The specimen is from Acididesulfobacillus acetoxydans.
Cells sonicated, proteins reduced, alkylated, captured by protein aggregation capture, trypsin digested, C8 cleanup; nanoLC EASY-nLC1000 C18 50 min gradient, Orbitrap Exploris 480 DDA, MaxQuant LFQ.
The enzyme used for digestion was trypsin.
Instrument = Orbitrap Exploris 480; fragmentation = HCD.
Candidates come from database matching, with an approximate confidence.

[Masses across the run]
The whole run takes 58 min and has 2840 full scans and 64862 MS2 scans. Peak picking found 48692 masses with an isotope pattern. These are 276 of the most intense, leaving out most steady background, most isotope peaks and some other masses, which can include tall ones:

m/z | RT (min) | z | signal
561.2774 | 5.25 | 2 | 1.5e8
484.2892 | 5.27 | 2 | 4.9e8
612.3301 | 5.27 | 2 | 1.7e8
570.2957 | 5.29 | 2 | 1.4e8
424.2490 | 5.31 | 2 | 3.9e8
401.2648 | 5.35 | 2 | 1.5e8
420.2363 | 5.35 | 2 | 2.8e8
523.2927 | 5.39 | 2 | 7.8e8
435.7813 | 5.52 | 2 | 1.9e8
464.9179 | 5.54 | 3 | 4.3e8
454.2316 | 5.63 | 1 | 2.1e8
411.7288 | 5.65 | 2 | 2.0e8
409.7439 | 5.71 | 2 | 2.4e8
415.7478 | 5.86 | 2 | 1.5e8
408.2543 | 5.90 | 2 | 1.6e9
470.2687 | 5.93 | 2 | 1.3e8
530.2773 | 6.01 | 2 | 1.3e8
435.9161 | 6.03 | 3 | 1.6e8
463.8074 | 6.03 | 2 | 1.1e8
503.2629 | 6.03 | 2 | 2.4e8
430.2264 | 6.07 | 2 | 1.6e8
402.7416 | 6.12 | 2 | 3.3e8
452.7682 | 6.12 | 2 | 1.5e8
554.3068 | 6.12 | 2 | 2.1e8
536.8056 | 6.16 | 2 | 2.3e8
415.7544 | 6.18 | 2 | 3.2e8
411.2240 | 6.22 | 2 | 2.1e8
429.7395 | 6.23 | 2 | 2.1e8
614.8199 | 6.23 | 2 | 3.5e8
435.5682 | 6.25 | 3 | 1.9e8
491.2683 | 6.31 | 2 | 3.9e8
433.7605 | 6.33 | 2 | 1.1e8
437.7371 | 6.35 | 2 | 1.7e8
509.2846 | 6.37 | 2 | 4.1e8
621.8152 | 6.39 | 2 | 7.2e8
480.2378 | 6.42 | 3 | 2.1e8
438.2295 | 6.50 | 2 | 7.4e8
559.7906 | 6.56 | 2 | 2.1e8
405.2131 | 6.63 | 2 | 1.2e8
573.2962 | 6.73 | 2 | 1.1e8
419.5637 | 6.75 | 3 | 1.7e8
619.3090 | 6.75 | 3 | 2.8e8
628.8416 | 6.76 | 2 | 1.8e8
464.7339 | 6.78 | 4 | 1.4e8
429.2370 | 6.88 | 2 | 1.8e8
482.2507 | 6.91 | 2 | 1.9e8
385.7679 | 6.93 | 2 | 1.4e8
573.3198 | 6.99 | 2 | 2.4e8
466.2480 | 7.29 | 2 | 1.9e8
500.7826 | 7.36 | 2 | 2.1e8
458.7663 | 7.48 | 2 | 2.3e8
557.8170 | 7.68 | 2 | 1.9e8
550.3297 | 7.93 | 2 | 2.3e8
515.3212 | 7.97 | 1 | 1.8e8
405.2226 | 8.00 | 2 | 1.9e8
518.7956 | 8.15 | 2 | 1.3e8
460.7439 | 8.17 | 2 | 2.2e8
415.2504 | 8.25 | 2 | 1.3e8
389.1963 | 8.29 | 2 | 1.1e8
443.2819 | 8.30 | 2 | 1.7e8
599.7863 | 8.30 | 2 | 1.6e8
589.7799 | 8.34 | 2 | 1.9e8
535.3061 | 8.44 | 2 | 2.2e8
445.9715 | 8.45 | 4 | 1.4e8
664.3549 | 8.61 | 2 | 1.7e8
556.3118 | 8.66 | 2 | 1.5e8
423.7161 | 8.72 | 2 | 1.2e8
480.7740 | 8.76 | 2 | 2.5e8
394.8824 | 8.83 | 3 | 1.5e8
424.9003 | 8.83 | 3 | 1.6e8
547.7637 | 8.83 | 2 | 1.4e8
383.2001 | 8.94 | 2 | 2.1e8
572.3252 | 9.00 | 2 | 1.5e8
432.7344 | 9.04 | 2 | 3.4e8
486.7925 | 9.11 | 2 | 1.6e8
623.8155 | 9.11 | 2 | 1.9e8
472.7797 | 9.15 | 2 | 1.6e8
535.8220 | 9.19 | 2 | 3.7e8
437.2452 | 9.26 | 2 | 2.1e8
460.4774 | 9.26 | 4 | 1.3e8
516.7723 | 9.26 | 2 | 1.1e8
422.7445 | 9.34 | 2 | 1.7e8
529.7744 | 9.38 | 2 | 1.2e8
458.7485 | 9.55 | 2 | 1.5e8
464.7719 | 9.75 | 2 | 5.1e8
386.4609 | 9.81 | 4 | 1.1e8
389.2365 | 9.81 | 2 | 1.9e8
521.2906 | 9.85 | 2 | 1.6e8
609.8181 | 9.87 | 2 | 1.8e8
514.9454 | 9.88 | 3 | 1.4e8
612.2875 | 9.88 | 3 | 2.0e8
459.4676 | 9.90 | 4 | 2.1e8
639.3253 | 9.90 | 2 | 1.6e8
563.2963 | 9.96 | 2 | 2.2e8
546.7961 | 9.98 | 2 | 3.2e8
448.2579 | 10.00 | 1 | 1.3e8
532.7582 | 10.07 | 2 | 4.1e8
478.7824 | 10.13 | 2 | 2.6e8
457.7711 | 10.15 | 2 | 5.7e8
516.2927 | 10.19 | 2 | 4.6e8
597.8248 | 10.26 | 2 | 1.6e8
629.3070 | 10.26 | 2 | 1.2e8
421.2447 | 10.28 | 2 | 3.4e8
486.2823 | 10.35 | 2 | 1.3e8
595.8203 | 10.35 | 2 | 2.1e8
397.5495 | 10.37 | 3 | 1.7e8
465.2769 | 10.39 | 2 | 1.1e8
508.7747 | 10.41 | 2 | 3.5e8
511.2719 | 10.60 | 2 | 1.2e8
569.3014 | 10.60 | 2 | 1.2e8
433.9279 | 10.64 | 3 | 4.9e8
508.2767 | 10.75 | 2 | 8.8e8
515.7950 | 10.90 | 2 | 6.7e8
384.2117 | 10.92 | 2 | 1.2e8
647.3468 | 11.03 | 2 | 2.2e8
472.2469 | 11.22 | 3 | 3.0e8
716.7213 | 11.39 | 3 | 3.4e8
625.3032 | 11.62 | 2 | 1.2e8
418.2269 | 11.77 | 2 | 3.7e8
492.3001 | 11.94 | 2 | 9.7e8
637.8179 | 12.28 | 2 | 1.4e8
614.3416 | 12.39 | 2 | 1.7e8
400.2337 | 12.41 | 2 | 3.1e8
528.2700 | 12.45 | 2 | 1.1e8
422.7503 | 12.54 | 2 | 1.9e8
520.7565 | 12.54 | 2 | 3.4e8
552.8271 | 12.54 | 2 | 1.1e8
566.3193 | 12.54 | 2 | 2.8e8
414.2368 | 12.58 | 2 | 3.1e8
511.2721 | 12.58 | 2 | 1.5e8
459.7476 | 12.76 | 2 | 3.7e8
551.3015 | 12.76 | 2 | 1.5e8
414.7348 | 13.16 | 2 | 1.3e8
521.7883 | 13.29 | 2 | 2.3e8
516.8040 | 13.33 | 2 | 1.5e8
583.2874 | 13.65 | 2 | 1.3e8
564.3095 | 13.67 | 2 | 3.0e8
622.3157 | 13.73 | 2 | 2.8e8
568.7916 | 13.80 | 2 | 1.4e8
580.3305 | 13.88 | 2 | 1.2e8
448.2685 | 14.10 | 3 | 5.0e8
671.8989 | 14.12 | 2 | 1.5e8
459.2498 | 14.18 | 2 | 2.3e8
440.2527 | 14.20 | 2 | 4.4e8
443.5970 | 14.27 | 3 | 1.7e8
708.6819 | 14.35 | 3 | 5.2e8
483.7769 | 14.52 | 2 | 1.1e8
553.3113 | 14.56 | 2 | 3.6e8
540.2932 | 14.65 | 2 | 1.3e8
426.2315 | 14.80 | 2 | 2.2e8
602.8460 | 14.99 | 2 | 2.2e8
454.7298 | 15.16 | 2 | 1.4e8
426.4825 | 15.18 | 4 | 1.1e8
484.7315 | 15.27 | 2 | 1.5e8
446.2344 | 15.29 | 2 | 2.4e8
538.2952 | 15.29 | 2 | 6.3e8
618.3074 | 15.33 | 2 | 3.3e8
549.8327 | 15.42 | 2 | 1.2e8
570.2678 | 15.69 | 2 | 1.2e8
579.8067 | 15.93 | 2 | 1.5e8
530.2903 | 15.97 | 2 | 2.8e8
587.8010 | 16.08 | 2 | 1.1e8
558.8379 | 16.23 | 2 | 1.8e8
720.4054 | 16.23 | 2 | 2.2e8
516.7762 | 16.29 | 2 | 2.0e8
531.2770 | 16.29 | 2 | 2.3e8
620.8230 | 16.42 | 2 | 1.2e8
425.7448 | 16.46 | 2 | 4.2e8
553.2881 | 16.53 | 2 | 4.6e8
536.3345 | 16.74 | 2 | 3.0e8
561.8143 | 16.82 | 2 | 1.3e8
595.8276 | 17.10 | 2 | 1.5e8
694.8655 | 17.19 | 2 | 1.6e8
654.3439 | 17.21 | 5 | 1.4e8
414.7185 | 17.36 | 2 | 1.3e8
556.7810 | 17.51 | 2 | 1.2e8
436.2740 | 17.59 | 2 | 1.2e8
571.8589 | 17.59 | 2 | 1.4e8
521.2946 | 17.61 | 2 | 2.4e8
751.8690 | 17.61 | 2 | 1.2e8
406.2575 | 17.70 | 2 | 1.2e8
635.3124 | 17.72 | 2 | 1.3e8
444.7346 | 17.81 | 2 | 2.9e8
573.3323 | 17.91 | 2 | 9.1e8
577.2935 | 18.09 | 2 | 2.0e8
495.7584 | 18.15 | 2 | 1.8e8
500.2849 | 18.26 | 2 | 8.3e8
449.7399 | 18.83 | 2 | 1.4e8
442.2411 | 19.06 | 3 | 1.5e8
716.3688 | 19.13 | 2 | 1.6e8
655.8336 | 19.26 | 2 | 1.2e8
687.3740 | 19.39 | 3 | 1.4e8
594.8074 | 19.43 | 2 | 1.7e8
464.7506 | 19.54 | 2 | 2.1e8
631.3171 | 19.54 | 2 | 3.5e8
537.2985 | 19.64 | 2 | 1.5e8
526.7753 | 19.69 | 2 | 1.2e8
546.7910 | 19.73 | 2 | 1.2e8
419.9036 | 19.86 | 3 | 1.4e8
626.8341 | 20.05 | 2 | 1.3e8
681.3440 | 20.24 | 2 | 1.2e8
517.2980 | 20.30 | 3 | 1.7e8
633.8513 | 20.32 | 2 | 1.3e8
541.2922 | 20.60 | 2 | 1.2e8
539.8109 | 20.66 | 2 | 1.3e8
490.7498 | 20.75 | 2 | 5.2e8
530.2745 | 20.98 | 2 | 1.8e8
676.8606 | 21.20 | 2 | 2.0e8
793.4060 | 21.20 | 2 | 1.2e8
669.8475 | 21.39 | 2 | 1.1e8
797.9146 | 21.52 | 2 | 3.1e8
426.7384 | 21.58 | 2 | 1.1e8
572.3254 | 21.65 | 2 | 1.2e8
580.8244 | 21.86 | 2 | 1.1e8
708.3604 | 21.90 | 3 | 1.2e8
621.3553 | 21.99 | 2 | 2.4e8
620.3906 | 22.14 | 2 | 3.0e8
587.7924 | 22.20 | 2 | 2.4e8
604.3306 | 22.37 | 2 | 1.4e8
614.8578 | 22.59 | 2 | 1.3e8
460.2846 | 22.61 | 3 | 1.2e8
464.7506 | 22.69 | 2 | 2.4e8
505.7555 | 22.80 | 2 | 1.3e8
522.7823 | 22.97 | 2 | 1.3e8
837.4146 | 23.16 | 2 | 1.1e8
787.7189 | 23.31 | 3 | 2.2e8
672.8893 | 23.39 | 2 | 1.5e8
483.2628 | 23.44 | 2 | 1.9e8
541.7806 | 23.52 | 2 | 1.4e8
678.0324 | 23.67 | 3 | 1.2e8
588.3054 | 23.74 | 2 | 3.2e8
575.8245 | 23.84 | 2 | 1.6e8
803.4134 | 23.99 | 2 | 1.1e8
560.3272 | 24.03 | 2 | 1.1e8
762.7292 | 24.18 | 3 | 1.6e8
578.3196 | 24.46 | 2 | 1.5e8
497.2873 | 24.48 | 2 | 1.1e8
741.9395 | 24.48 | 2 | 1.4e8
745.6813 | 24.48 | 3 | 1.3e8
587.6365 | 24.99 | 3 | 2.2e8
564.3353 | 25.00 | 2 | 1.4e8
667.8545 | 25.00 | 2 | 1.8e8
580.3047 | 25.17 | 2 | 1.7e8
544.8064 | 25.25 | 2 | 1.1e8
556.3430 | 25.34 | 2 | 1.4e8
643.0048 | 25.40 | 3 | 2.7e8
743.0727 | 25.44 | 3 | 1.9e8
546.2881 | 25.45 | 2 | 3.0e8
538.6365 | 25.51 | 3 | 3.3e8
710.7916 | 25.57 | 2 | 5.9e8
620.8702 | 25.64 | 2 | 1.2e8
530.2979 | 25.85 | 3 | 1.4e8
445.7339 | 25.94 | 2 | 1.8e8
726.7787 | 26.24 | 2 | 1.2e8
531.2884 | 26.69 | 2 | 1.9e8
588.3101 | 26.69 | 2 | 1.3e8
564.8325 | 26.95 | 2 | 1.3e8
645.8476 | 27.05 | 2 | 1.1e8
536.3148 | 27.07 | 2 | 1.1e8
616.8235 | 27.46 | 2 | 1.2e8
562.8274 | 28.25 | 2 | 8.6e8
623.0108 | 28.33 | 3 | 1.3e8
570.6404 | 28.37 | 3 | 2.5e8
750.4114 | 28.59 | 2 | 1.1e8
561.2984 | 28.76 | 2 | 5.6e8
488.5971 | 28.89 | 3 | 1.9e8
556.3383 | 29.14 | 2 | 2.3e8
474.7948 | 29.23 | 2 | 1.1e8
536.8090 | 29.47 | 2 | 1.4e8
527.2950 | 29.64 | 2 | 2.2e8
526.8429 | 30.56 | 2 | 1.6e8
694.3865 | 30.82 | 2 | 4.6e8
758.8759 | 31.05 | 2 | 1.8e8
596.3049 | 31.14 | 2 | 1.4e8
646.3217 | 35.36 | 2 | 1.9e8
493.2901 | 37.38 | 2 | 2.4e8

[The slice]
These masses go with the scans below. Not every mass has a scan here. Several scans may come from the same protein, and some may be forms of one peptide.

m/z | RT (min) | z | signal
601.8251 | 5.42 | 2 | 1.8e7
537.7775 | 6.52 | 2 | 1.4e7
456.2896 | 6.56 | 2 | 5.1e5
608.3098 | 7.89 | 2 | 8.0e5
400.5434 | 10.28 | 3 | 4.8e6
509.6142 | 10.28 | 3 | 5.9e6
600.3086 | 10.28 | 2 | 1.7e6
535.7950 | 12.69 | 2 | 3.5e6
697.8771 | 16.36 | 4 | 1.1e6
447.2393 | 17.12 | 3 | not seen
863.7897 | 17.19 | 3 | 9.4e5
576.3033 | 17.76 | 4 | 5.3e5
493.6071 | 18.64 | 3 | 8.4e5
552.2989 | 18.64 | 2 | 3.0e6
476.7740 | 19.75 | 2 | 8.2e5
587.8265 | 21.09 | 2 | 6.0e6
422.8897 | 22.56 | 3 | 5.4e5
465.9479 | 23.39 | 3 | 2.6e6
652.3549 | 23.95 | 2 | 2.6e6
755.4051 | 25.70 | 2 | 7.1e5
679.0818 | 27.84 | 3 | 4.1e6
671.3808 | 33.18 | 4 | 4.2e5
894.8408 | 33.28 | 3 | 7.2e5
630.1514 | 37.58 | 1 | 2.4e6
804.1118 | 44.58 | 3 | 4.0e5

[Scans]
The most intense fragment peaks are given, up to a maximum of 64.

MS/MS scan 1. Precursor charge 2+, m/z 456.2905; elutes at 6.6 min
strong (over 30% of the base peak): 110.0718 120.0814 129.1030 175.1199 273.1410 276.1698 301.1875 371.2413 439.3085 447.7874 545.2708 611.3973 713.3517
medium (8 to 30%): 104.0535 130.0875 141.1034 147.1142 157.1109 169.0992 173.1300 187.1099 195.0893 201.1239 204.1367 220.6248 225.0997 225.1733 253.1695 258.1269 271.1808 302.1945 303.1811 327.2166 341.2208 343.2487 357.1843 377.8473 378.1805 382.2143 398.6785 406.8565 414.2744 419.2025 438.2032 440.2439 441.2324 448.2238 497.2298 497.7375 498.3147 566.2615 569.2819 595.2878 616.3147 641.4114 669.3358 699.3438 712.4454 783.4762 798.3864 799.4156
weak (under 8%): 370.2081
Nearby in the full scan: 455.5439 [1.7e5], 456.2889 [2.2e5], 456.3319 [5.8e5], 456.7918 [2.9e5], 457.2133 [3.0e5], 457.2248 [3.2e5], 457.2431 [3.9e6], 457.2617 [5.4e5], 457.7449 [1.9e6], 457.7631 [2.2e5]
Peak annotations: 147.1142 y1 | 204.1367 y2 | 301.1875 y3 | 414.2744 y4 | 641.4114 y7 | 712.4454 y8 | 783.4762 y9 | 271.1808 b3 | 498.3147 b6 | 611.3973 b7 | 129.1030 y1-H2O | 130.0875 y1-NH3 | 187.1099 y2-NH3 | 253.1695 b3-H2O | 382.2143 b5-NH3 | 447.7874 parent-NH3++ | 341.2208 internal-AGVL
Putative peptide: KAAAGVLPGK
Probability: 99%
Source protein: Lactose synthase/undecaprenyldiphospho-muramoylpentapeptide beta-N-acetylglucosaminyltransferase (DEACI_0080, A0A8S0W1K8)

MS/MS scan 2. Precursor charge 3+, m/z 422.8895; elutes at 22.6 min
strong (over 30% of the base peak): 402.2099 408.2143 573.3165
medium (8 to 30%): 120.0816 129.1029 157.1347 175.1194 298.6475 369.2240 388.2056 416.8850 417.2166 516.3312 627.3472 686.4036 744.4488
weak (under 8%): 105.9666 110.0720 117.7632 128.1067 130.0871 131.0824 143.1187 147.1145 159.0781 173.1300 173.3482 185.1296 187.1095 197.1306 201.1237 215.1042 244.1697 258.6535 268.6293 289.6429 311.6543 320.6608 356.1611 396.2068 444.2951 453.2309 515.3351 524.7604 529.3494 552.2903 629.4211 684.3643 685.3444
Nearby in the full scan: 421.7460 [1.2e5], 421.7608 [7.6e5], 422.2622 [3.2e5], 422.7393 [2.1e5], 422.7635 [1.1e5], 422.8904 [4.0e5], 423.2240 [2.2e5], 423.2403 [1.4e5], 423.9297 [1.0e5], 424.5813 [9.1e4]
Peak annotations: none made
Putative peptide: not identified

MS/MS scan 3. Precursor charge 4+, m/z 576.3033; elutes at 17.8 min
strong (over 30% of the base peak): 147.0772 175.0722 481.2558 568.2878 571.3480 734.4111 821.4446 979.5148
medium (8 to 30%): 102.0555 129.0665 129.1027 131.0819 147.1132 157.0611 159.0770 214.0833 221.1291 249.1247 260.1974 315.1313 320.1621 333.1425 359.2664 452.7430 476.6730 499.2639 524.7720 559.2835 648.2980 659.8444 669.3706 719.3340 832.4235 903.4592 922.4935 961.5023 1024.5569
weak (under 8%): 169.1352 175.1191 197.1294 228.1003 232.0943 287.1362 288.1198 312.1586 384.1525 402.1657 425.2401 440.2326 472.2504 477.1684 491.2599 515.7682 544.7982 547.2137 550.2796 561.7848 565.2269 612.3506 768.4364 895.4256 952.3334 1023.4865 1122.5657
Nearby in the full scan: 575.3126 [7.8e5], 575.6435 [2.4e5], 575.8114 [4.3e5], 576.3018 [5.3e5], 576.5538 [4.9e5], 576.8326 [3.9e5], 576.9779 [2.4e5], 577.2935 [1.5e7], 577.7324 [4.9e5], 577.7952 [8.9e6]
Peak annotations: 175.1191 y1 | 895.4256 y7 | 1023.4865 y8 | 1122.5657 y9 | 561.7848 y9++ | 659.8444 y11++ | 440.2326 y11+++ | 499.2639 b4 | 612.3506 b5 | 669.3706 b6 | 768.4364 b7 | 481.2558 b4-H2O | 102.0555 imm E
Putative peptide: RVNELGVSEPVVQADYQKDR
Probability: 90%
Source protein: Protein translocase subunit SecD (secD, A0A8S0WYV4)
Looks chimeric with: SSGTSYPDVLK (2+), giving 147.1132 y1 | 175.0722 b2 | 232.0943 b3 | 260.1974 y2 | 333.1425 b4 | 359.2664 y3 | 571.3480 y5 | 734.4111 y6 | 821.4446 y7 | 922.4935 y8 | 979.5148 y9

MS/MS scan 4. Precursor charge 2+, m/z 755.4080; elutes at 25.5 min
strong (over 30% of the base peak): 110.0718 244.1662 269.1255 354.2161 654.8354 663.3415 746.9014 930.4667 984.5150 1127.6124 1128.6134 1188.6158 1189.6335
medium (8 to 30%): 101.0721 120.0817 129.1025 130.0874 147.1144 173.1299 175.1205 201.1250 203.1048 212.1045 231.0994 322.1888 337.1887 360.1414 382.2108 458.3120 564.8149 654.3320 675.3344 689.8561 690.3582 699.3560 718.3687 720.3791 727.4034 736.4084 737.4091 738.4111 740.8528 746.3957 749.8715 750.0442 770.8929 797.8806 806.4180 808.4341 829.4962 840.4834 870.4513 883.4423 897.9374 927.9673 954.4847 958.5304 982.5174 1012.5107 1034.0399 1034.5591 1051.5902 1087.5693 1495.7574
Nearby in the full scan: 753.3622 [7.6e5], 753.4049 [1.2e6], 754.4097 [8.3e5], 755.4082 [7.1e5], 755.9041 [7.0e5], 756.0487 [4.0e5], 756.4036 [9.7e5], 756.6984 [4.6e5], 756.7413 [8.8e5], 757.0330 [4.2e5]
Peak annotations: 175.1205 y1 | 458.3120 y4 | 958.5304 y8 | 1087.5693 y9 | 1188.6158 y10 | 663.3415 y11++ | 322.1888 b3 | 654.3320 y11-H2O++ | 654.8354 y11-NH3++ | 689.8561 y12-H2O++ | 746.3957 parent-H2O++ | 360.1414 internal-TEE | 110.0718 imm H | 690.3582 y12-H2O++ isotope
Putative peptide: IAHTEEELEGILR
Probability: 90%
Source protein: Lactose synthase/undecaprenyldiphospho-muramoylpentapeptide beta-N-acetylglucosaminyltransferase (DEACI_0080, A0A8S0W1K8)

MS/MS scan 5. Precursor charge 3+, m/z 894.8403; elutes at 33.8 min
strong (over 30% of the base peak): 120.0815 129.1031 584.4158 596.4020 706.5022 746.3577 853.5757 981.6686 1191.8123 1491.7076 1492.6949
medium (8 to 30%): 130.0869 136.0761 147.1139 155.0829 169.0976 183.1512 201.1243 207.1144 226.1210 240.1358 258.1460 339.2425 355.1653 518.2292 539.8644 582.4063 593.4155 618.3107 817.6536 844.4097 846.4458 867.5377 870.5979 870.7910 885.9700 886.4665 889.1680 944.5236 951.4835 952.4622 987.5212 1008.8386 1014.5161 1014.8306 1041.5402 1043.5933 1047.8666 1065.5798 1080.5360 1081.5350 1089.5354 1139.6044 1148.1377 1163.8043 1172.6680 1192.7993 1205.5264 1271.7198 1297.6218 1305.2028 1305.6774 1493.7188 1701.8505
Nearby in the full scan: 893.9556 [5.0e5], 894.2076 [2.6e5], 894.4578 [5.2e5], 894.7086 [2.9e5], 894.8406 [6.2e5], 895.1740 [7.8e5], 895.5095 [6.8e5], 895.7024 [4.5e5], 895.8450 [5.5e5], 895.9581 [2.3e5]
Peak annotations: 147.1139 y1 | 951.4835 y8 | 1080.5360 y9 | 1491.7076 y13 | 746.3577 y13++ | 1701.8505 y15 | 593.4155 b5 | 706.5022 b6 | 853.5757 b7 | 981.6686 b8 | 539.8644 b9++ | 1191.8123 b10 | 596.4020 b10++ | 129.1031 y1-H2O | 130.0869 y1-NH3 | 258.1460 y2-H2O | 1065.5798 b19-NH3++ | 1163.8043 a10 | 889.1680 parent-NH3+++ | 155.0829 internal-PG | 339.2425 internal-KPI | 120.0815 imm F | 1081.5350 y9 isotope
Putative peptide: RIPLLIFKPIPGQEEENATFLEK
Probability: 90%
Source protein: Lactose synthase/undecaprenyldiphospho-muramoylpentapeptide beta-N-acetylglucosaminyltransferase (DEACI_0080, A0A8S0W1K8)

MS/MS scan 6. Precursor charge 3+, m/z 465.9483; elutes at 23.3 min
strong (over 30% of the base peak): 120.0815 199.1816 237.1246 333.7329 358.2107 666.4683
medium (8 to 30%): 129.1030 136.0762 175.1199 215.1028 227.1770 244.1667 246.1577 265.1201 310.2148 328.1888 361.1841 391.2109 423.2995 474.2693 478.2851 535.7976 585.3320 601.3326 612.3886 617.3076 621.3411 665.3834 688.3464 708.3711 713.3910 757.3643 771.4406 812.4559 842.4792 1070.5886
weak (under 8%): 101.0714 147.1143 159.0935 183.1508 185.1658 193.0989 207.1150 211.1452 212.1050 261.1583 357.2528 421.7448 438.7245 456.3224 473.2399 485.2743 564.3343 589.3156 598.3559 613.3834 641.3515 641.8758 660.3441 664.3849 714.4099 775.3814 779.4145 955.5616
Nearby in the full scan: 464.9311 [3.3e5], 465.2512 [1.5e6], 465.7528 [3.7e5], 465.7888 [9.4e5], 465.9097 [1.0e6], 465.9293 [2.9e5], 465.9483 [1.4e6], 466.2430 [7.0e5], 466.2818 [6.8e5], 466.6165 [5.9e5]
Peak annotations: 147.1143 y1 | 261.1583 y2 | 358.2107 y3 | 473.2399 y4 | 237.1246 y4++ | 601.3326 y5 | 714.4099 y6 | 771.4406 y7 | 842.4792 y8 | 421.7448 y8++ | 955.5616 y9 | 478.2851 y9++ | 1070.5886 y10 | 535.7976 y10++ | 585.3320 y11++ | 641.8758 y12++ | 227.1770 b2 | 129.1030 y1-H2O | 199.1816 a2 | 328.1888 internal-IVD
Putative peptide: IIVDLAGIKDPNK
Probability: 99%
Source protein: Protein translocase subunit SecD (secD, A0A8S0WYV4)
Looks chimeric with: SRFPEASFIDAR (3+), giving 175.1199 y1 | 246.1577 y2 | 361.1841 y3 | 391.2109 b3 | 474.2693 y4 | 617.3076 b5 | 621.3411 y5 | 688.3464 b6 | 708.3711 y6 | 775.3814 b7 | 779.4145 y7

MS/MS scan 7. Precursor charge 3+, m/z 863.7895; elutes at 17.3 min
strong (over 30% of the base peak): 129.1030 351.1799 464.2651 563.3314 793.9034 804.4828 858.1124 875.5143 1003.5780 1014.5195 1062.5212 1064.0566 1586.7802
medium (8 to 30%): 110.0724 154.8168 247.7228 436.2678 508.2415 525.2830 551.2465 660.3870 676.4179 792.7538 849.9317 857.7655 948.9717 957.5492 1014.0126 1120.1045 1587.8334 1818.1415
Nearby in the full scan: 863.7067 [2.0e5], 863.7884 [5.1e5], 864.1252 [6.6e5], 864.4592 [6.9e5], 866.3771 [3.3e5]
Peak annotations: 1062.5212 y9 | 1586.7802 y15 | 793.9034 y15++ | 1014.0126 y19++ | 1120.1045 y21++ | 792.7538 y22+++ | 351.1799 b4 | 464.2651 b5 | 563.3314 b6 | 676.4179 b7 | 804.4828 b8 | 875.5143 b9 | 1003.5780 b10 | 129.1030 y1-H2O | 948.9717 y18-NH3++ | 436.2678 a5 | 858.1124 parent-NH3+++ | 525.2830 internal-PGANGK | 110.0724 imm H | 1014.5195 y19++ isotope
Putative peptide: GGVHLVLQAQPGANGKPITKDDMDK
Probability: 90%
Source protein: Protein translocase subunit SecD (secD, A0A8S0WYV4)

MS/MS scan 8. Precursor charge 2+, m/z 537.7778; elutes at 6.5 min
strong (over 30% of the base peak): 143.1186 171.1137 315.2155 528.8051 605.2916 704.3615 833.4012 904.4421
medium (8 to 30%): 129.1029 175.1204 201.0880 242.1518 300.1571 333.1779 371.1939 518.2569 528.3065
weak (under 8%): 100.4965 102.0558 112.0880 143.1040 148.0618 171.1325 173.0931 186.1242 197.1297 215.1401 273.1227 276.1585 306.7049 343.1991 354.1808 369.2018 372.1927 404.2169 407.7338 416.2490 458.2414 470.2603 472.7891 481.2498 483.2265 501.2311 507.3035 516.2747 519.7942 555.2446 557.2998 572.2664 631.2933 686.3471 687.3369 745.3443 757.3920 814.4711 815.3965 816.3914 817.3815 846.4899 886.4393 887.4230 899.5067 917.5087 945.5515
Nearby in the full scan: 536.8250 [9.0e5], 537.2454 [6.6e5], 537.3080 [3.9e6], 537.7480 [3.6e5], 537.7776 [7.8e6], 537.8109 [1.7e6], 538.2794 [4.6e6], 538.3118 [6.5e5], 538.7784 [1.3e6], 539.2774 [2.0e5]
Peak annotations: 148.0618 y1 | 276.1585 y2 | 333.1779 y3 | 404.2169 y4 | 518.2569 y5 | 605.2916 y6 | 704.3615 y7 | 833.4012 y8 | 904.4421 y9 | 171.1137 b2 | 242.1518 b3 | 371.1939 b4 | 470.2603 b5 | 557.2998 b6 | 501.2311 y5-NH3 | 686.3471 y7-H2O | 687.3369 y7-NH3 | 815.3965 y8-H2O | 886.4393 y9-H2O | 887.4230 y9-NH3 | 143.1186 a2 | 343.1991 a4 | 173.0931 internal-AE-CO | 186.1242 internal-GK | 201.0880 internal-AE | 273.1227 internal-SNA | 300.1571 internal-VAE | 372.1927 internal-VSNA | 102.0558 imm E
Putative peptide: AVAEVSNAGKE
Probability: 99%
Source protein: Antitoxin (DEACI_1997, A0A8S0WZZ1)

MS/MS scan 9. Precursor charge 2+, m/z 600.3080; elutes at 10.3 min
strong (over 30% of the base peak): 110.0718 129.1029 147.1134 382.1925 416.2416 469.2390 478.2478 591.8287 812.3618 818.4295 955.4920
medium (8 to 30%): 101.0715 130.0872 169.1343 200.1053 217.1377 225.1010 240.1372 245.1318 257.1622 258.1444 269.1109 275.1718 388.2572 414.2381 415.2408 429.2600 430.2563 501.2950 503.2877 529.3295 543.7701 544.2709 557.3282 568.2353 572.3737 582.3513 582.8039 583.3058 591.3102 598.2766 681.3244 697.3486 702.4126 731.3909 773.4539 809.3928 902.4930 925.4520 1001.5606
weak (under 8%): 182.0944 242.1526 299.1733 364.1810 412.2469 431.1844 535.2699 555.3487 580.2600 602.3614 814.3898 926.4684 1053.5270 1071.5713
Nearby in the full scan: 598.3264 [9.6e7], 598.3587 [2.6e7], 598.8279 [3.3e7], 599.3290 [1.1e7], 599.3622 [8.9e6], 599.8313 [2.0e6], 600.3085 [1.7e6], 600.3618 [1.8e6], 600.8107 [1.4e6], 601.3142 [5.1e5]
Peak annotations: 147.1134 y1 | 275.1718 y2 | 388.2572 y3 | 503.2877 y4 | 602.3614 y5 | 731.3909 y6 | 818.4295 y7 | 955.4920 y8 | 478.2478 y8++ | 543.7701 y9++ | 245.1318 b2 | 382.1925 b3 | 598.2766 b5 | 812.3618 b7 | 925.4520 b8 | 129.1029 y1-H2O | 130.0872 y1-NH3 | 257.1622 y2-H2O | 258.1444 y2-NH3 | 469.2390 y8-H2O++ | 364.1810 b3-H2O | 580.2600 b5-H2O | 217.1377 a2 | 591.3102 parent-H2O++ | 225.1010 internal-HS | 242.1526 internal-IQ | 101.0715 imm Q | 110.0718 imm H | 544.2709 y9++ isotope
Putative peptide: LMHSEVDIQK
Probability: 90%
Source protein: Antitoxin (DEACI_1997, A0A8S0WZZ1)

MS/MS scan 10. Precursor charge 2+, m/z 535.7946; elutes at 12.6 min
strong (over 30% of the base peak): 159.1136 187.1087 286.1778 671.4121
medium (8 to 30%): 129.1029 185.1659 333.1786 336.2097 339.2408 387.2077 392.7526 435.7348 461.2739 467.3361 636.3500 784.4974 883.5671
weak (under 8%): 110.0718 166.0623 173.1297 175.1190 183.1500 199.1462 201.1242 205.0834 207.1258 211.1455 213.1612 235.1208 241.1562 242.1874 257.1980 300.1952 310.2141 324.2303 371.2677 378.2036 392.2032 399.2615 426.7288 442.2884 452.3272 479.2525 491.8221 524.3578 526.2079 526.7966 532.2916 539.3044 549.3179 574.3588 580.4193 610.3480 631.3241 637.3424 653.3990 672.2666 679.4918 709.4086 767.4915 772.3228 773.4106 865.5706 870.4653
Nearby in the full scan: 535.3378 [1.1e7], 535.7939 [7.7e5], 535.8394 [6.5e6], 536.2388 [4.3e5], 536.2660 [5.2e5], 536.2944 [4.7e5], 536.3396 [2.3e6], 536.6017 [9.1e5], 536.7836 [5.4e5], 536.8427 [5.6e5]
Peak annotations: 175.1190 y1 | 549.3179 y4 | 636.3500 y5 | 773.4106 y6 | 387.2077 y6++ | 870.4653 y7 | 435.7348 y7++ | 479.2525 y8++ | 201.1242 b2 | 532.2916 y4-NH3 | 378.2036 y6-H2O++ | 426.7288 y7-H2O++ | 173.1297 a2 | 110.0718 imm H
Putative peptide: ISPHSVFQR
Probability: 90%
Source protein: Lactose synthase/undecaprenyldiphospho-muramoylpentapeptide beta-N-acetylglucosaminyltransferase (DEACI_0080, A0A8S0W1K8)
Looks chimeric with: SVVLPLKKGE (2+), giving 187.1087 b2 | 205.0834 y2 | 286.1778 b3 | 333.1786 y3 | 399.2615 b4 | 461.2739 y4 | 574.3588 y5 | 671.4121 y6 | 784.4974 y7 | 883.5671 y8

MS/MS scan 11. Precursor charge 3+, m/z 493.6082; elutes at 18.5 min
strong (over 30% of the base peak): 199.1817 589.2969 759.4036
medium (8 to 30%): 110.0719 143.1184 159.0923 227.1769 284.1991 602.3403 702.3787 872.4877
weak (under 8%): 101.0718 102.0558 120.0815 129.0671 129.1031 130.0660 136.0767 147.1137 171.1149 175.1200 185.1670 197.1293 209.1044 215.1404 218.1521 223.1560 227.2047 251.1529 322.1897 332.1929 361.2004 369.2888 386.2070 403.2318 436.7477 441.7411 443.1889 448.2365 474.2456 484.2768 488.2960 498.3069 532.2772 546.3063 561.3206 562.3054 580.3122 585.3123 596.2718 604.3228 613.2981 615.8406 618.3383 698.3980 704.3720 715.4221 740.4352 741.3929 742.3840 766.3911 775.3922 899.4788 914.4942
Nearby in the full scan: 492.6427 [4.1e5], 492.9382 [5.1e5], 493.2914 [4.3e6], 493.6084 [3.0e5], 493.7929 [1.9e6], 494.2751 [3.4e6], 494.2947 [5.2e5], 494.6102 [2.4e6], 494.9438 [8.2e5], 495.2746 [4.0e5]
Peak annotations: 175.1200 y1 | 448.2365 y4 | 561.3206 y5 | 914.4942 y8 | 618.3383 y11++ | 546.3063 b5-H2O | 899.4788 b8-H2O | 102.0558 a1 | 215.1404 a2 | 101.0718 imm Q | 110.0719 imm H
Putative peptide: EILAHPQQIAAMR as its M+1 isotope
Probability: 70%
Source protein: Lactose synthase/undecaprenyldiphospho-muramoylpentapeptide beta-N-acetylglucosaminyltransferase (DEACI_0080, A0A8S0W1K8), if the peptide is right

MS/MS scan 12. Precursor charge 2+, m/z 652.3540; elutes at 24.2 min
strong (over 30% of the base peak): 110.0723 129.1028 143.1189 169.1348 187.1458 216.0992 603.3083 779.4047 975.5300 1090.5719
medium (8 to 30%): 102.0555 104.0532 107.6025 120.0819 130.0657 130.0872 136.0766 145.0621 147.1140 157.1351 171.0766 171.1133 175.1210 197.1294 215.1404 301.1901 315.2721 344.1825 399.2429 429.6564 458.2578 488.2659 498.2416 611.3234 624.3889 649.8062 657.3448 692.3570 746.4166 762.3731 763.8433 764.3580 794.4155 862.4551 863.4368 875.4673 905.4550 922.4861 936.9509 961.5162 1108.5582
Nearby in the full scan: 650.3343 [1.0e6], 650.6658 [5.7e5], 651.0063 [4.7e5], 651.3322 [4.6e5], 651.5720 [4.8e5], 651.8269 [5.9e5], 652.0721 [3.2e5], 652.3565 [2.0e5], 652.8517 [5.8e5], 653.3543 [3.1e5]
Peak annotations: 147.1140 y1 | 779.4047 y7 | 975.5300 y9 | 488.2659 y9++ | 145.0621 b2 | 216.0992 b3 | 129.1028 y1-H2O | 130.0872 y1-NH3 | 762.3731 y7-NH3 | 102.0555 imm E | 104.0532 imm M
Putative peptide: SGALPVSMTIAEK
Probability: 99%
Source protein: Protein translocase subunit SecD (secD, A0A8S0WYV4)

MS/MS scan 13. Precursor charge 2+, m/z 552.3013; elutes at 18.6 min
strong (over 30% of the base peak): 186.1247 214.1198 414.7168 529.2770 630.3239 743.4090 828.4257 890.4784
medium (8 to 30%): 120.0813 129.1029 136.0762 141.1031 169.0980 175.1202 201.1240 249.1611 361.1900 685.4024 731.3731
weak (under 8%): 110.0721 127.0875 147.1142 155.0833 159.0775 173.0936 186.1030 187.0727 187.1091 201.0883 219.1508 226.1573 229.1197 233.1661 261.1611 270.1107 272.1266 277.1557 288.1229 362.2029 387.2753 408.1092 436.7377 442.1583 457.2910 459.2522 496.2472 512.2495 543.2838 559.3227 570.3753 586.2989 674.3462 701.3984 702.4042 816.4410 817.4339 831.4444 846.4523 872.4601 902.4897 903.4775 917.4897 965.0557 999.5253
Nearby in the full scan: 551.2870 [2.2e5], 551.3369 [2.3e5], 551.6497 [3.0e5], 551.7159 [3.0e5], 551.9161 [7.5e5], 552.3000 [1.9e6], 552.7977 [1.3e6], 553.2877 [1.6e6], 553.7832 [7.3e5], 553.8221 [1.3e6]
Peak annotations: 175.1202 y1 | 529.2770 y4 | 630.3239 y5 | 743.4090 y6 | 890.4784 y7 | 214.1198 b2 | 361.1900 b3 | 512.2495 y4-NH3 | 872.4601 y7-H2O | 436.7377 y7-H2O++ | 186.1247 a2 | 233.1661 internal-FL-CO | 261.1611 internal-FL | 120.0813 imm F
Putative peptide: NVFLTPQER
Probability: 99%
Source protein: Pantothenate synthetase (panC, A0A8S0W6K1)
Looks chimeric with: IYPGDGDLVR (2+), giving 277.1557 b2 | 387.2753 y3 | 559.3227 y5 | 674.3462 y6 | 731.3731 y7 | 828.4257 y8

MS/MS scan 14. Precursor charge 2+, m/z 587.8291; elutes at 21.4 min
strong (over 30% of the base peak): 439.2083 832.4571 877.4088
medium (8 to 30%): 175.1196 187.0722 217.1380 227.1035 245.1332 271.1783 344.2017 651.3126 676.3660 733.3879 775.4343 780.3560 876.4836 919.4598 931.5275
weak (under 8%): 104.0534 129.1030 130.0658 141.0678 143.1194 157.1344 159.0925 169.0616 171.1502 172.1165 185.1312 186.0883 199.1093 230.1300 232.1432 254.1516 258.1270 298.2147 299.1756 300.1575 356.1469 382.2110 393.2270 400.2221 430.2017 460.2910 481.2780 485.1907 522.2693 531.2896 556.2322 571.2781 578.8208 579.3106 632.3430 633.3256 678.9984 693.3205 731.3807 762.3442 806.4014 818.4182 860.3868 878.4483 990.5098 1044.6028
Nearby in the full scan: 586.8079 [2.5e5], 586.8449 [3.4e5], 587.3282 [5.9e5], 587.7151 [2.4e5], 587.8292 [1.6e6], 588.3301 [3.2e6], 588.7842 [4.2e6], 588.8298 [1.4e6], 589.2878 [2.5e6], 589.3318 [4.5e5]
Peak annotations: 175.1196 y1 | 460.2910 y4 | 676.3660 y6 | 775.4343 y7 | 876.4836 y8 | 186.0883 b3 | 299.1756 b4 | 400.2221 b5 | 382.2110 b5-H2O | 481.2780 b6-H2O | 271.1783 a4 | 578.8208 parent-H2O++ | 579.3106 parent-NH3++
Putative peptide: AGGLTVSEALTR
Probability: 99%
Source protein: Lactose synthase/undecaprenyldiphospho-muramoylpentapeptide beta-N-acetylglucosaminyltransferase (DEACI_0080, A0A8S0W1K8)
Looks chimeric with: EGLPEEEAFR (2+), giving 187.0722 b2 | 300.1575 b3 | 393.2270 y3 | 522.2693 y4 | 651.3126 y5 | 780.3560 y6 | 877.4088 y7

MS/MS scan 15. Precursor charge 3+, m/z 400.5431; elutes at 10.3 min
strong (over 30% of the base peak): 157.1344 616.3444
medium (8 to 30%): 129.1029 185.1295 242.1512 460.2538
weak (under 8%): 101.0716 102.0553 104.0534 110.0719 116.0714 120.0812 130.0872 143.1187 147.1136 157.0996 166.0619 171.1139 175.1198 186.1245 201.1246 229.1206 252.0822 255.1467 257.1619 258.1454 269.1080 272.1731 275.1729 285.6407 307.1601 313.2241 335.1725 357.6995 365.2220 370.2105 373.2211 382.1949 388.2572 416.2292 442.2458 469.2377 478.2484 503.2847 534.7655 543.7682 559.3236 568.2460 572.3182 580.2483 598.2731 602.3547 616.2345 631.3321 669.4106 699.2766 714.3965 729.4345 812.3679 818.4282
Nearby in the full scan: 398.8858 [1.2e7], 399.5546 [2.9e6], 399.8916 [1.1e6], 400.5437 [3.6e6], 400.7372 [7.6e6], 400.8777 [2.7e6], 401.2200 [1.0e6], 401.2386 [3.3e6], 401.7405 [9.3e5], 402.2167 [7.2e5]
Same neutral mass as scan 9, in a different charge state and at about the same time. Recurring here: scan 9's y1, y2, y3, y4, y5, y7, y8++ and y9++.
Peak annotations: 147.1136 y1 | 275.1729 y2 | 388.2572 y3 | 503.2847 y4 | 602.3547 y5 | 818.4282 y7 | 478.2484 y8++ | 543.7682 y9++ | 382.1949 b3 | 598.2731 b5 | 812.3679 b7 | 129.1029 y1-H2O | 130.0872 y1-NH3 | 257.1619 y2-H2O | 258.1454 y2-NH3 | 534.7655 y9-H2O++ | 101.0716 imm Q | 102.0553 imm E | 104.0534 imm M | 110.0719 imm H
Putative peptide: LMHSEVDIQK
Probability: 99%
Source protein: Antitoxin (DEACI_1997, A0A8S0WZZ1)
Looks chimeric with: ALGVSTPR (2+), giving 175.1198 y1 | 185.1295 b2 | 242.1512 b3 | 272.1731 y2 | 373.2211 y3 | 460.2538 y4 | 559.3236 y5 | 616.3444 y6 | 729.4345 y7

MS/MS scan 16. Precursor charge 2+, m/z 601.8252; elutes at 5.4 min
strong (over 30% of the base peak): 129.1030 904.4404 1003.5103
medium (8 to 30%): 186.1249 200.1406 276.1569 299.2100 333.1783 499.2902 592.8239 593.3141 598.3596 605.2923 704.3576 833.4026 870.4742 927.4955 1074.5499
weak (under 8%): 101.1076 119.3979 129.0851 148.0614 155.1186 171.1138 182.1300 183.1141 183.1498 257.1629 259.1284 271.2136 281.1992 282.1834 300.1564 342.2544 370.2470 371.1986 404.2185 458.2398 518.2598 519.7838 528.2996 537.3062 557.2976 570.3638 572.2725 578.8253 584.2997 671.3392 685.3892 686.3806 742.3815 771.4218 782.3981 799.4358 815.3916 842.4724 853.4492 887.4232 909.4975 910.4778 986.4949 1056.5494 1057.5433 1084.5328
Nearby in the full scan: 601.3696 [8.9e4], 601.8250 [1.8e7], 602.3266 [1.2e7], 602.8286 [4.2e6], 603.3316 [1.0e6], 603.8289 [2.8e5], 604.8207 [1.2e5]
Compared with scan 8, the neutral mass is about 128.09 Da heavier. Shared peaks include scan 8's y2, y3, y4, y5, y6, y7, y8 and y9. Shifted by that mass: that scan's b2 to 299.2100 (b3 here), b3 to 370.2470 (b4 here), b4 to 499.2902 (b5 here), b5 to 598.3596 (b6 here), b6 to 685.3892 (b7 here).
Peak annotations: 148.0614 y1 | 276.1569 y2 | 333.1783 y3 | 404.2185 y4 | 518.2598 y5 | 605.2923 y6 | 704.3576 y7 | 833.4026 y8 | 904.4404 y9 | 1003.5103 y10 | 1074.5499 y11 | 200.1406 b2 | 299.2100 b3 | 370.2470 b4 | 499.2902 b5 | 598.3596 b6 | 685.3892 b7 | 799.4358 b8 | 870.4742 b9 | 927.4955 b10 | 528.2996 b11++ | 259.1284 y2-NH3 | 815.3916 y8-H2O | 887.4232 y9-NH3 | 182.1300 b2-H2O | 183.1141 b2-NH3 | 281.1992 b3-H2O | 282.1834 b3-NH3 | 853.4492 b9-NH3 | 519.7838 b11-NH3++ | 101.1076 a1 | 271.2136 a3 | 342.2544 a4 | 570.3638 a6 | 842.4724 a9 | 592.8239 parent-H2O++ | 593.3141 parent-NH3++ | 171.1138 internal-AV | 186.1249 internal-GK | 257.1629 internal-AGK | 300.1564 internal-VAE
Putative peptide: KAVAEVSNAGKE
Probability: 99%
Source protein: Antitoxin (DEACI_1997, A0A8S0WZZ1)

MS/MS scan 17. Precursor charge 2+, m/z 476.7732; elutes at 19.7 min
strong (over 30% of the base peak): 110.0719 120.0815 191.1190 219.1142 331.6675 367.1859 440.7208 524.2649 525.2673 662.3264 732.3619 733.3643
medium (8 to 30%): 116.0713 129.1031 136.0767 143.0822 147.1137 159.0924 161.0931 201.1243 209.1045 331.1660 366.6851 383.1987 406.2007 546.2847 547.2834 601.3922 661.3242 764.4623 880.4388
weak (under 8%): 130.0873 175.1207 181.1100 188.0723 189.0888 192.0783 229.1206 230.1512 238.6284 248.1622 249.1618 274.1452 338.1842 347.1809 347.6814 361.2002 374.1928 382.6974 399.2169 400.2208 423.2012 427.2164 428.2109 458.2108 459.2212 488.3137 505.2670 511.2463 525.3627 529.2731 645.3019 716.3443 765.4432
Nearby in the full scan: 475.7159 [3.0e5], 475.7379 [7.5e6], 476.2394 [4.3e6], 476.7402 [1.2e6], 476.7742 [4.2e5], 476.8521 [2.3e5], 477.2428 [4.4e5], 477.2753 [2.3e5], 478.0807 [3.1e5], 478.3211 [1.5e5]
Peak annotations: 147.1137 y1 | 488.3137 y4 | 601.3922 y5 | 764.4623 y6 | 189.0888 b2 | 129.1031 y1-H2O | 130.0873 y1-NH3 | 161.0931 a2 | 136.0767 imm Y
Putative peptide: STYIEVIK
Probability: 90%
Source protein: Lactose synthase/undecaprenyldiphospho-muramoylpentapeptide beta-N-acetylglucosaminyltransferase (DEACI_0080, A0A8S0W1K8)

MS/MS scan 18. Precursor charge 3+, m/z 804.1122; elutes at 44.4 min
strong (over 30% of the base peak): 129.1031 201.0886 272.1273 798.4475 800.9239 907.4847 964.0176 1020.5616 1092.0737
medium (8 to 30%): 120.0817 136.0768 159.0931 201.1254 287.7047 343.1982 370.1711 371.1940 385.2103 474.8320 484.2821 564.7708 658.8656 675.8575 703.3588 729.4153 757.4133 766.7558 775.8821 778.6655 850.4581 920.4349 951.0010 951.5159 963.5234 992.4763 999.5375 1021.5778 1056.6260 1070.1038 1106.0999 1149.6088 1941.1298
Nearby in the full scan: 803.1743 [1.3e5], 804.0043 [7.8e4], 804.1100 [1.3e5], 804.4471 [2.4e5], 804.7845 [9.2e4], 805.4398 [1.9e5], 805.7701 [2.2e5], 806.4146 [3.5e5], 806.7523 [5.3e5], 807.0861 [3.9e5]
Peak annotations: 757.4133 y13++ | 800.9239 y14++ | 850.4581 y15++ | 907.4847 y16++ | 964.0176 y17++ | 1020.5616 y18++ | 1070.1038 y19++ | 201.0886 b2 | 272.1273 b3 | 371.1940 b4 | 484.2821 b5 | 343.1982 a4 | 798.4475 parent-NH3+++ | 201.1254 internal-SL | 385.2103 internal-LAEA
Putative peptide: AEAVLLNVSLAEAEEEIRQGLR
Probability: 90%
Source protein: Pantothenate synthetase (panC, A0A8S0W6K1)

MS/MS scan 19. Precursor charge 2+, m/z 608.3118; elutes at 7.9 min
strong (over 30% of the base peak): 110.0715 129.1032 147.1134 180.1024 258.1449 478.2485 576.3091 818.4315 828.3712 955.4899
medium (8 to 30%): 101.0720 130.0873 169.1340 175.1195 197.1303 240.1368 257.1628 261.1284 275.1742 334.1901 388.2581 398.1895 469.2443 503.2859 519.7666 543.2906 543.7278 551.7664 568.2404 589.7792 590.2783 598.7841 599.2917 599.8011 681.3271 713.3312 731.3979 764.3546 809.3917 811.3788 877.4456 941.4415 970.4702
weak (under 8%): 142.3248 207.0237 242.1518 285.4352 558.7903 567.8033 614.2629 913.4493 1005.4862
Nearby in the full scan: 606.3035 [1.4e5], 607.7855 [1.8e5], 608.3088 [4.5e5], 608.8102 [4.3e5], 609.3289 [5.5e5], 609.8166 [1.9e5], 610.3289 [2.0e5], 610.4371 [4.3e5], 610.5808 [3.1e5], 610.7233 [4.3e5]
Relative to scan 15, the neutral mass is about 16.00 Da heavier. Shared peaks include scan 15's y1, y2, y3, y4, y7 and y8++. Shifted by that mass, divided by the ion's charge: scan 15's b3 to 398.1895, b5 to 614.2629, y9++ to 551.7664.
Peak annotations: 147.1134 y1 | 275.1742 y2 | 388.2581 y3 | 503.2859 y4 | 731.3979 y6 | 818.4315 y7 | 955.4899 y8 | 478.2485 y8++ | 551.7664 y9++ | 261.1284 b2 | 398.1895 b3 | 614.2629 b5 | 713.3312 b6 | 941.4415 b8 | 129.1032 y1-H2O | 130.0873 y1-NH3 | 257.1628 y2-H2O | 258.1449 y2-NH3 | 469.2443 y8-H2O++ | 519.7666 y9-CH4SO++ | 197.1303 b2-CH4SO | 334.1901 b3-CH4SO | 877.4456 b8-CH4SO | 913.4493 a8 | 576.3091 parent-CH4SO++ | 599.8011 parent-NH3++ | 242.1518 internal-IQ | 101.0720 imm Q | 110.0715 imm H
Putative peptide: LM[Oxidation]HSEVDIQK
Probability: 99%
Source protein: Antitoxin (DEACI_1997, A0A8S0WZZ1)

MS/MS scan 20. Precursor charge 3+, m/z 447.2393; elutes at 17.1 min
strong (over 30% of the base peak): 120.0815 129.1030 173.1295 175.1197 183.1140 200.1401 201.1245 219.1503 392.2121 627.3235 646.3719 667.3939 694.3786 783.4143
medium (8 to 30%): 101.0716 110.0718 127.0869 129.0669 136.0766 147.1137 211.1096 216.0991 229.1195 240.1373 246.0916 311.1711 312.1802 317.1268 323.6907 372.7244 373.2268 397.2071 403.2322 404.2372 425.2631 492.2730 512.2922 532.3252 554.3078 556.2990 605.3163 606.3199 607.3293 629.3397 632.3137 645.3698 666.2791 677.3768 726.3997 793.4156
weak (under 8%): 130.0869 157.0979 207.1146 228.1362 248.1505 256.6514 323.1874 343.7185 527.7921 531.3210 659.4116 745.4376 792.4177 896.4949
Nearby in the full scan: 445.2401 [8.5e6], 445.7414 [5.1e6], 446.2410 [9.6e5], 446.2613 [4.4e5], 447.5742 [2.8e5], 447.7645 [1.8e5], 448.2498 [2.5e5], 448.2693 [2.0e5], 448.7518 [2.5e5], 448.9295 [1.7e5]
Peak annotations: 175.1197 y1 | 312.1802 y2 | 425.2631 y3 | 512.2922 y4 | 256.6514 y4++ | 627.3235 y5 | 726.3997 y6 | 783.4143 y7 | 392.2121 y7++ | 896.4949 y8 | 492.2730 y9++ | 527.7921 y10++ | 556.2990 y11++ | 229.1195 b2 | 211.1096 b2-H2O | 201.1245 a2 | 216.0991 internal-GAS | 228.1362 internal-VGA | 110.0718 imm H
Putative peptide: EVGASLGVDSLHR
Probability: 99%
Source protein: Protein translocase subunit SecD (secD, A0A8S0WYV4)

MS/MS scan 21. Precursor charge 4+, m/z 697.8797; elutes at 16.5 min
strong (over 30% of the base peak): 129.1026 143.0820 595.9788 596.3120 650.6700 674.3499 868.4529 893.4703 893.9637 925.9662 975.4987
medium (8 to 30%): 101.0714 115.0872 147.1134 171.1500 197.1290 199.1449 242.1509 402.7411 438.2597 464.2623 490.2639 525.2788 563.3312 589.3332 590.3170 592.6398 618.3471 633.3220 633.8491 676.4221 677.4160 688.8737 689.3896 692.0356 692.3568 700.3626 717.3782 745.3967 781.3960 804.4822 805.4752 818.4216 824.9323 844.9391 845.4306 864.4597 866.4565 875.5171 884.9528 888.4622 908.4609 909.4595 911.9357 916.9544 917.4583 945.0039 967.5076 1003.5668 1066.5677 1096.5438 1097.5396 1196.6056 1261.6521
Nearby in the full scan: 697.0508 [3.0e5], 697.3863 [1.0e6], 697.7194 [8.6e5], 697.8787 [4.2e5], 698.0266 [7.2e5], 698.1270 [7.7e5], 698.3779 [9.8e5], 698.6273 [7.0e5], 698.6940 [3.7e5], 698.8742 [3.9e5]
Compared with scan 7, this peptide measures about 199.14 Da heavier. Shared peaks include scan 7's b5, b6, b7, b8, b9 and b10. Moved by the same mass, divided by the ion's charge: scan 7's y9 to 1261.6521 (y11 here), y15++ to 893.4703 (y17++ here).
Peak annotations: 147.1134 y1 | 1261.6521 y11 | 844.9391 y16++ | 893.4703 y17++ | 595.9788 y17+++ | 464.2623 b5 | 563.3312 b6 | 676.4221 b7 | 804.4822 b8 | 402.7411 b8++ | 875.5171 b9 | 438.2597 b9++ | 1003.5668 b10 | 129.1026 y1-H2O | 884.9528 y17-NH3++ | 525.2788 internal-PGANGK | 101.0714 imm Q | 596.3120 y17+++ isotope
Putative peptide: GGVHLVLQAQPGANGKPITKDDMDKAK
Probability: 90%
Source protein: Protein translocase subunit SecD (secD, A0A8S0WYV4)
Looks chimeric with: AAVDSGWREQKFQVGQTGK (3+), giving 143.0820 b2 | 242.1509 b3 | 490.2639 y5 | 589.3332 y6 | 864.4597 y8

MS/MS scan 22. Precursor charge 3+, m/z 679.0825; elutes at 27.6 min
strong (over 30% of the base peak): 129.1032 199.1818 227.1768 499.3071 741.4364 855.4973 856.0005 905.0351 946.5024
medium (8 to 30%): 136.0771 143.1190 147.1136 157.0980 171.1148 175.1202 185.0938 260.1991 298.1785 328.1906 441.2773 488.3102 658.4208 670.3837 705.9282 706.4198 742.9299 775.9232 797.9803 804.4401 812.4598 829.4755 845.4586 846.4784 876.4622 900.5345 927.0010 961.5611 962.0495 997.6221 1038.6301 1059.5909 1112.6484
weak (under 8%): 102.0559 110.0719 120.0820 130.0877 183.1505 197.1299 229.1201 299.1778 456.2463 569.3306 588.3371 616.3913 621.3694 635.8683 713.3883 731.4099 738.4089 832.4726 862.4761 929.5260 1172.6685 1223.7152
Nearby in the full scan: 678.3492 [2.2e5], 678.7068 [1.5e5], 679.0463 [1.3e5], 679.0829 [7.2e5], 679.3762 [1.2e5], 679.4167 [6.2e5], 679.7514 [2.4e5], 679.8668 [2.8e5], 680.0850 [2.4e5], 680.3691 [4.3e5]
Relative to scan 6, this peptide measures about 639.40 Da heavier. Shared peaks include that scan's b2 and y1. Shifted by that mass, divided by the ion's charge: that scan's y3 to 997.6221 (y9 here), y4 to 1112.6484 (y10 here), y8++ to 741.4364 (y14++ here), y9++ to 797.9803 (y15++ here), y10++ to 855.4973 (y16++ here).
Peak annotations: 147.1136 y1 | 260.1991 y2 | 488.3102 y4 | 658.4208 y6 | 900.5345 y8 | 997.6221 y9 | 499.3071 y9++ | 1112.6484 y10 | 705.9282 y13++ | 741.4364 y14++ | 797.9803 y15++ | 855.4973 y16++ | 905.0351 y17++ | 961.5611 y18++ | 227.1768 b2 | 441.2773 b4 | 1038.6301 b10 | 129.1032 y1-H2O | 130.0877 y1-NH3 | 1223.7152 y11-NH3 | 846.4784 y16-H2O++ | 199.1818 a2 | 143.1190 internal-GI-CO | 171.1148 internal-GI | 229.1201 internal-DL | 328.1906 internal-IVD | 102.0559 imm E | 856.0005 y16++ isotope
Putative peptide: IIVDLAGIKDPNKAVEVLK
Probability: 99%
Source protein: Protein translocase subunit SecD (secD, A0A8S0WYV4)

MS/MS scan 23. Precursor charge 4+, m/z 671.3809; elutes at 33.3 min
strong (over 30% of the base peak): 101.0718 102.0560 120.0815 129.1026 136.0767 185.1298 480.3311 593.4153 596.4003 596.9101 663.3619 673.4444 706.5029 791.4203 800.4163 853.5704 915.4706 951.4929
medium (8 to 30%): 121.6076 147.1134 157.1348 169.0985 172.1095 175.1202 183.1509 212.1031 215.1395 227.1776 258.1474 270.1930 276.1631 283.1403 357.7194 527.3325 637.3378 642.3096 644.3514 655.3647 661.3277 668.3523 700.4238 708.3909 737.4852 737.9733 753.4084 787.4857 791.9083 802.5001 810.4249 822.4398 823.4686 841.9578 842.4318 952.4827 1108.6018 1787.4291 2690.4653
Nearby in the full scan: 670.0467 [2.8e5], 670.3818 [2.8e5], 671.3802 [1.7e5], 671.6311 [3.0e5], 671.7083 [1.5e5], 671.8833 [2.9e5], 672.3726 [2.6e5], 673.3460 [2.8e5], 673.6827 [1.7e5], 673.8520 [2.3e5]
The same neutral mass as scan 5, in a different charge state and at about the same time. Recurring here: scan 5's b5, b6, b7, b10++ and y1.
Peak annotations: 147.1134 y1 | 708.3909 y6 | 822.4398 y7 | 915.4706 y16++ | 270.1930 b2 | 480.3311 b4 | 593.4153 b5 | 706.5029 b6 | 853.5704 b7 | 596.4003 b10++ | 673.4444 b12++ | 129.1026 y1-H2O | 258.1474 y2-H2O | 175.1202 b3-H2O++ | 283.1403 internal-PGQ | 101.0718 imm Q | 102.0560 imm E | 120.0815 imm F
Putative peptide: RIPLLIFKPIPGQEEENATFLEK
Probability: 99%
Source protein: Lactose synthase/undecaprenyldiphospho-muramoylpentapeptide beta-N-acetylglucosaminyltransferase (DEACI_0080, A0A8S0W1K8)

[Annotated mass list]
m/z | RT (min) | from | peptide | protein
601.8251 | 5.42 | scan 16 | KAVAEVSNAGKE | Antitoxin (A0A8S0WZZ1)
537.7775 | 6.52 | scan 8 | AVAEVSNAGKE | Antitoxin (A0A8S0WZZ1)
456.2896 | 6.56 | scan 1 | KAAAGVLPGK | Lactose synthase/undecaprenyldiphospho-muramoylpentapeptide beta-N-acetylglucosaminyltransferase (A0A8S0W1K8)
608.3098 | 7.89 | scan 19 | LM[Oxidation]HSEVDIQK | Antitoxin (A0A8S0WZZ1)
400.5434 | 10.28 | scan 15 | LMHSEVDIQK | Antitoxin (A0A8S0WZZ1)
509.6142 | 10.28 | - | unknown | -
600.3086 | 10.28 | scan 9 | LMHSEVDIQK | Antitoxin (A0A8S0WZZ1)
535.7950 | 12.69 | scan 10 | ISPHSVFQR | Lactose synthase/undecaprenyldiphospho-muramoylpentapeptide beta-N-acetylglucosaminyltransferase (A0A8S0W1K8)
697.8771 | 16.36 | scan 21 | GGVHLVLQAQPGANGKPITKDDMDKAK | secD
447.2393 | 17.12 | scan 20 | EVGASLGVDSLHR | secD
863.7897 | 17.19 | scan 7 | GGVHLVLQAQPGANGKPITKDDMDK | secD
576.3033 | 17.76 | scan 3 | RVNELGVSEPVVQADYQKDR | secD
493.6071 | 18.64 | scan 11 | EILAHPQQIAAMR as its M+1 isotope (uncertain) | Lactose synthase/undecaprenyldiphospho-muramoylpentapeptide beta-N-acetylglucosaminyltransferase (A0A8S0W1K8), if the peptide is right
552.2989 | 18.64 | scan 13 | NVFLTPQER | panC
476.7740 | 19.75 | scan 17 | STYIEVIK | Lactose synthase/undecaprenyldiphospho-muramoylpentapeptide beta-N-acetylglucosaminyltransferase (A0A8S0W1K8)
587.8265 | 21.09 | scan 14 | AGGLTVSEALTR | Lactose synthase/undecaprenyldiphospho-muramoylpentapeptide beta-N-acetylglucosaminyltransferase (A0A8S0W1K8)
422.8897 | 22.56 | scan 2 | unknown | -
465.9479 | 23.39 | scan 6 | IIVDLAGIKDPNK | secD
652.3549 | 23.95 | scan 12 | SGALPVSMTIAEK | secD
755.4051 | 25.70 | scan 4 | IAHTEEELEGILR | Lactose synthase/undecaprenyldiphospho-muramoylpentapeptide beta-N-acetylglucosaminyltransferase (A0A8S0W1K8)
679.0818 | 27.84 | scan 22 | IIVDLAGIKDPNKAVEVLK | secD
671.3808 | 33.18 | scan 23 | RIPLLIFKPIPGQEEENATFLEK | Lactose synthase/undecaprenyldiphospho-muramoylpentapeptide beta-N-acetylglucosaminyltransferase (A0A8S0W1K8)
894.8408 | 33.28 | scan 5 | RIPLLIFKPIPGQEEENATFLEK | Lactose synthase/undecaprenyldiphospho-muramoylpentapeptide beta-N-acetylglucosaminyltransferase (A0A8S0W1K8)
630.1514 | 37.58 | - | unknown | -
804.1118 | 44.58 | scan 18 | AEAVLLNVSLAEAEEEIRQGLR | panC

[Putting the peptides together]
- Scans 1, 4, 5, 10, 14, 17 and 23: 6 peptides of Lactose synthase/undecaprenyldiphospho-muramoylpentapeptide beta-N-acetylglucosaminyltransferase (DEACI_0080, A0A8S0W1K8). These scans cover residues 56-63, 79-87, 285-319, 325-337 and 351-360 of its 383 residues. Scan 11 may belong here too.
- Scans 3, 6, 7, 12, 20, 21 and 22: 7 peptides of Protein translocase subunit SecD (secD, A0A8S0WYV4). These scans cover residues 42-68, 74-112, 215-227 and 229-241 of its 410 residues.
- Scans 8, 9, 15, 16 and 19: 3 peptides of Antitoxin (DEACI_1997, A0A8S0WZZ1). These scans cover residues 59-68 and 83-94 of its 94 residues.
- Scans 13 and 18: 2 peptides of Pantothenate synthetase (panC, A0A8S0W6K1). These scans cover residues 188-218 of its 287 residues.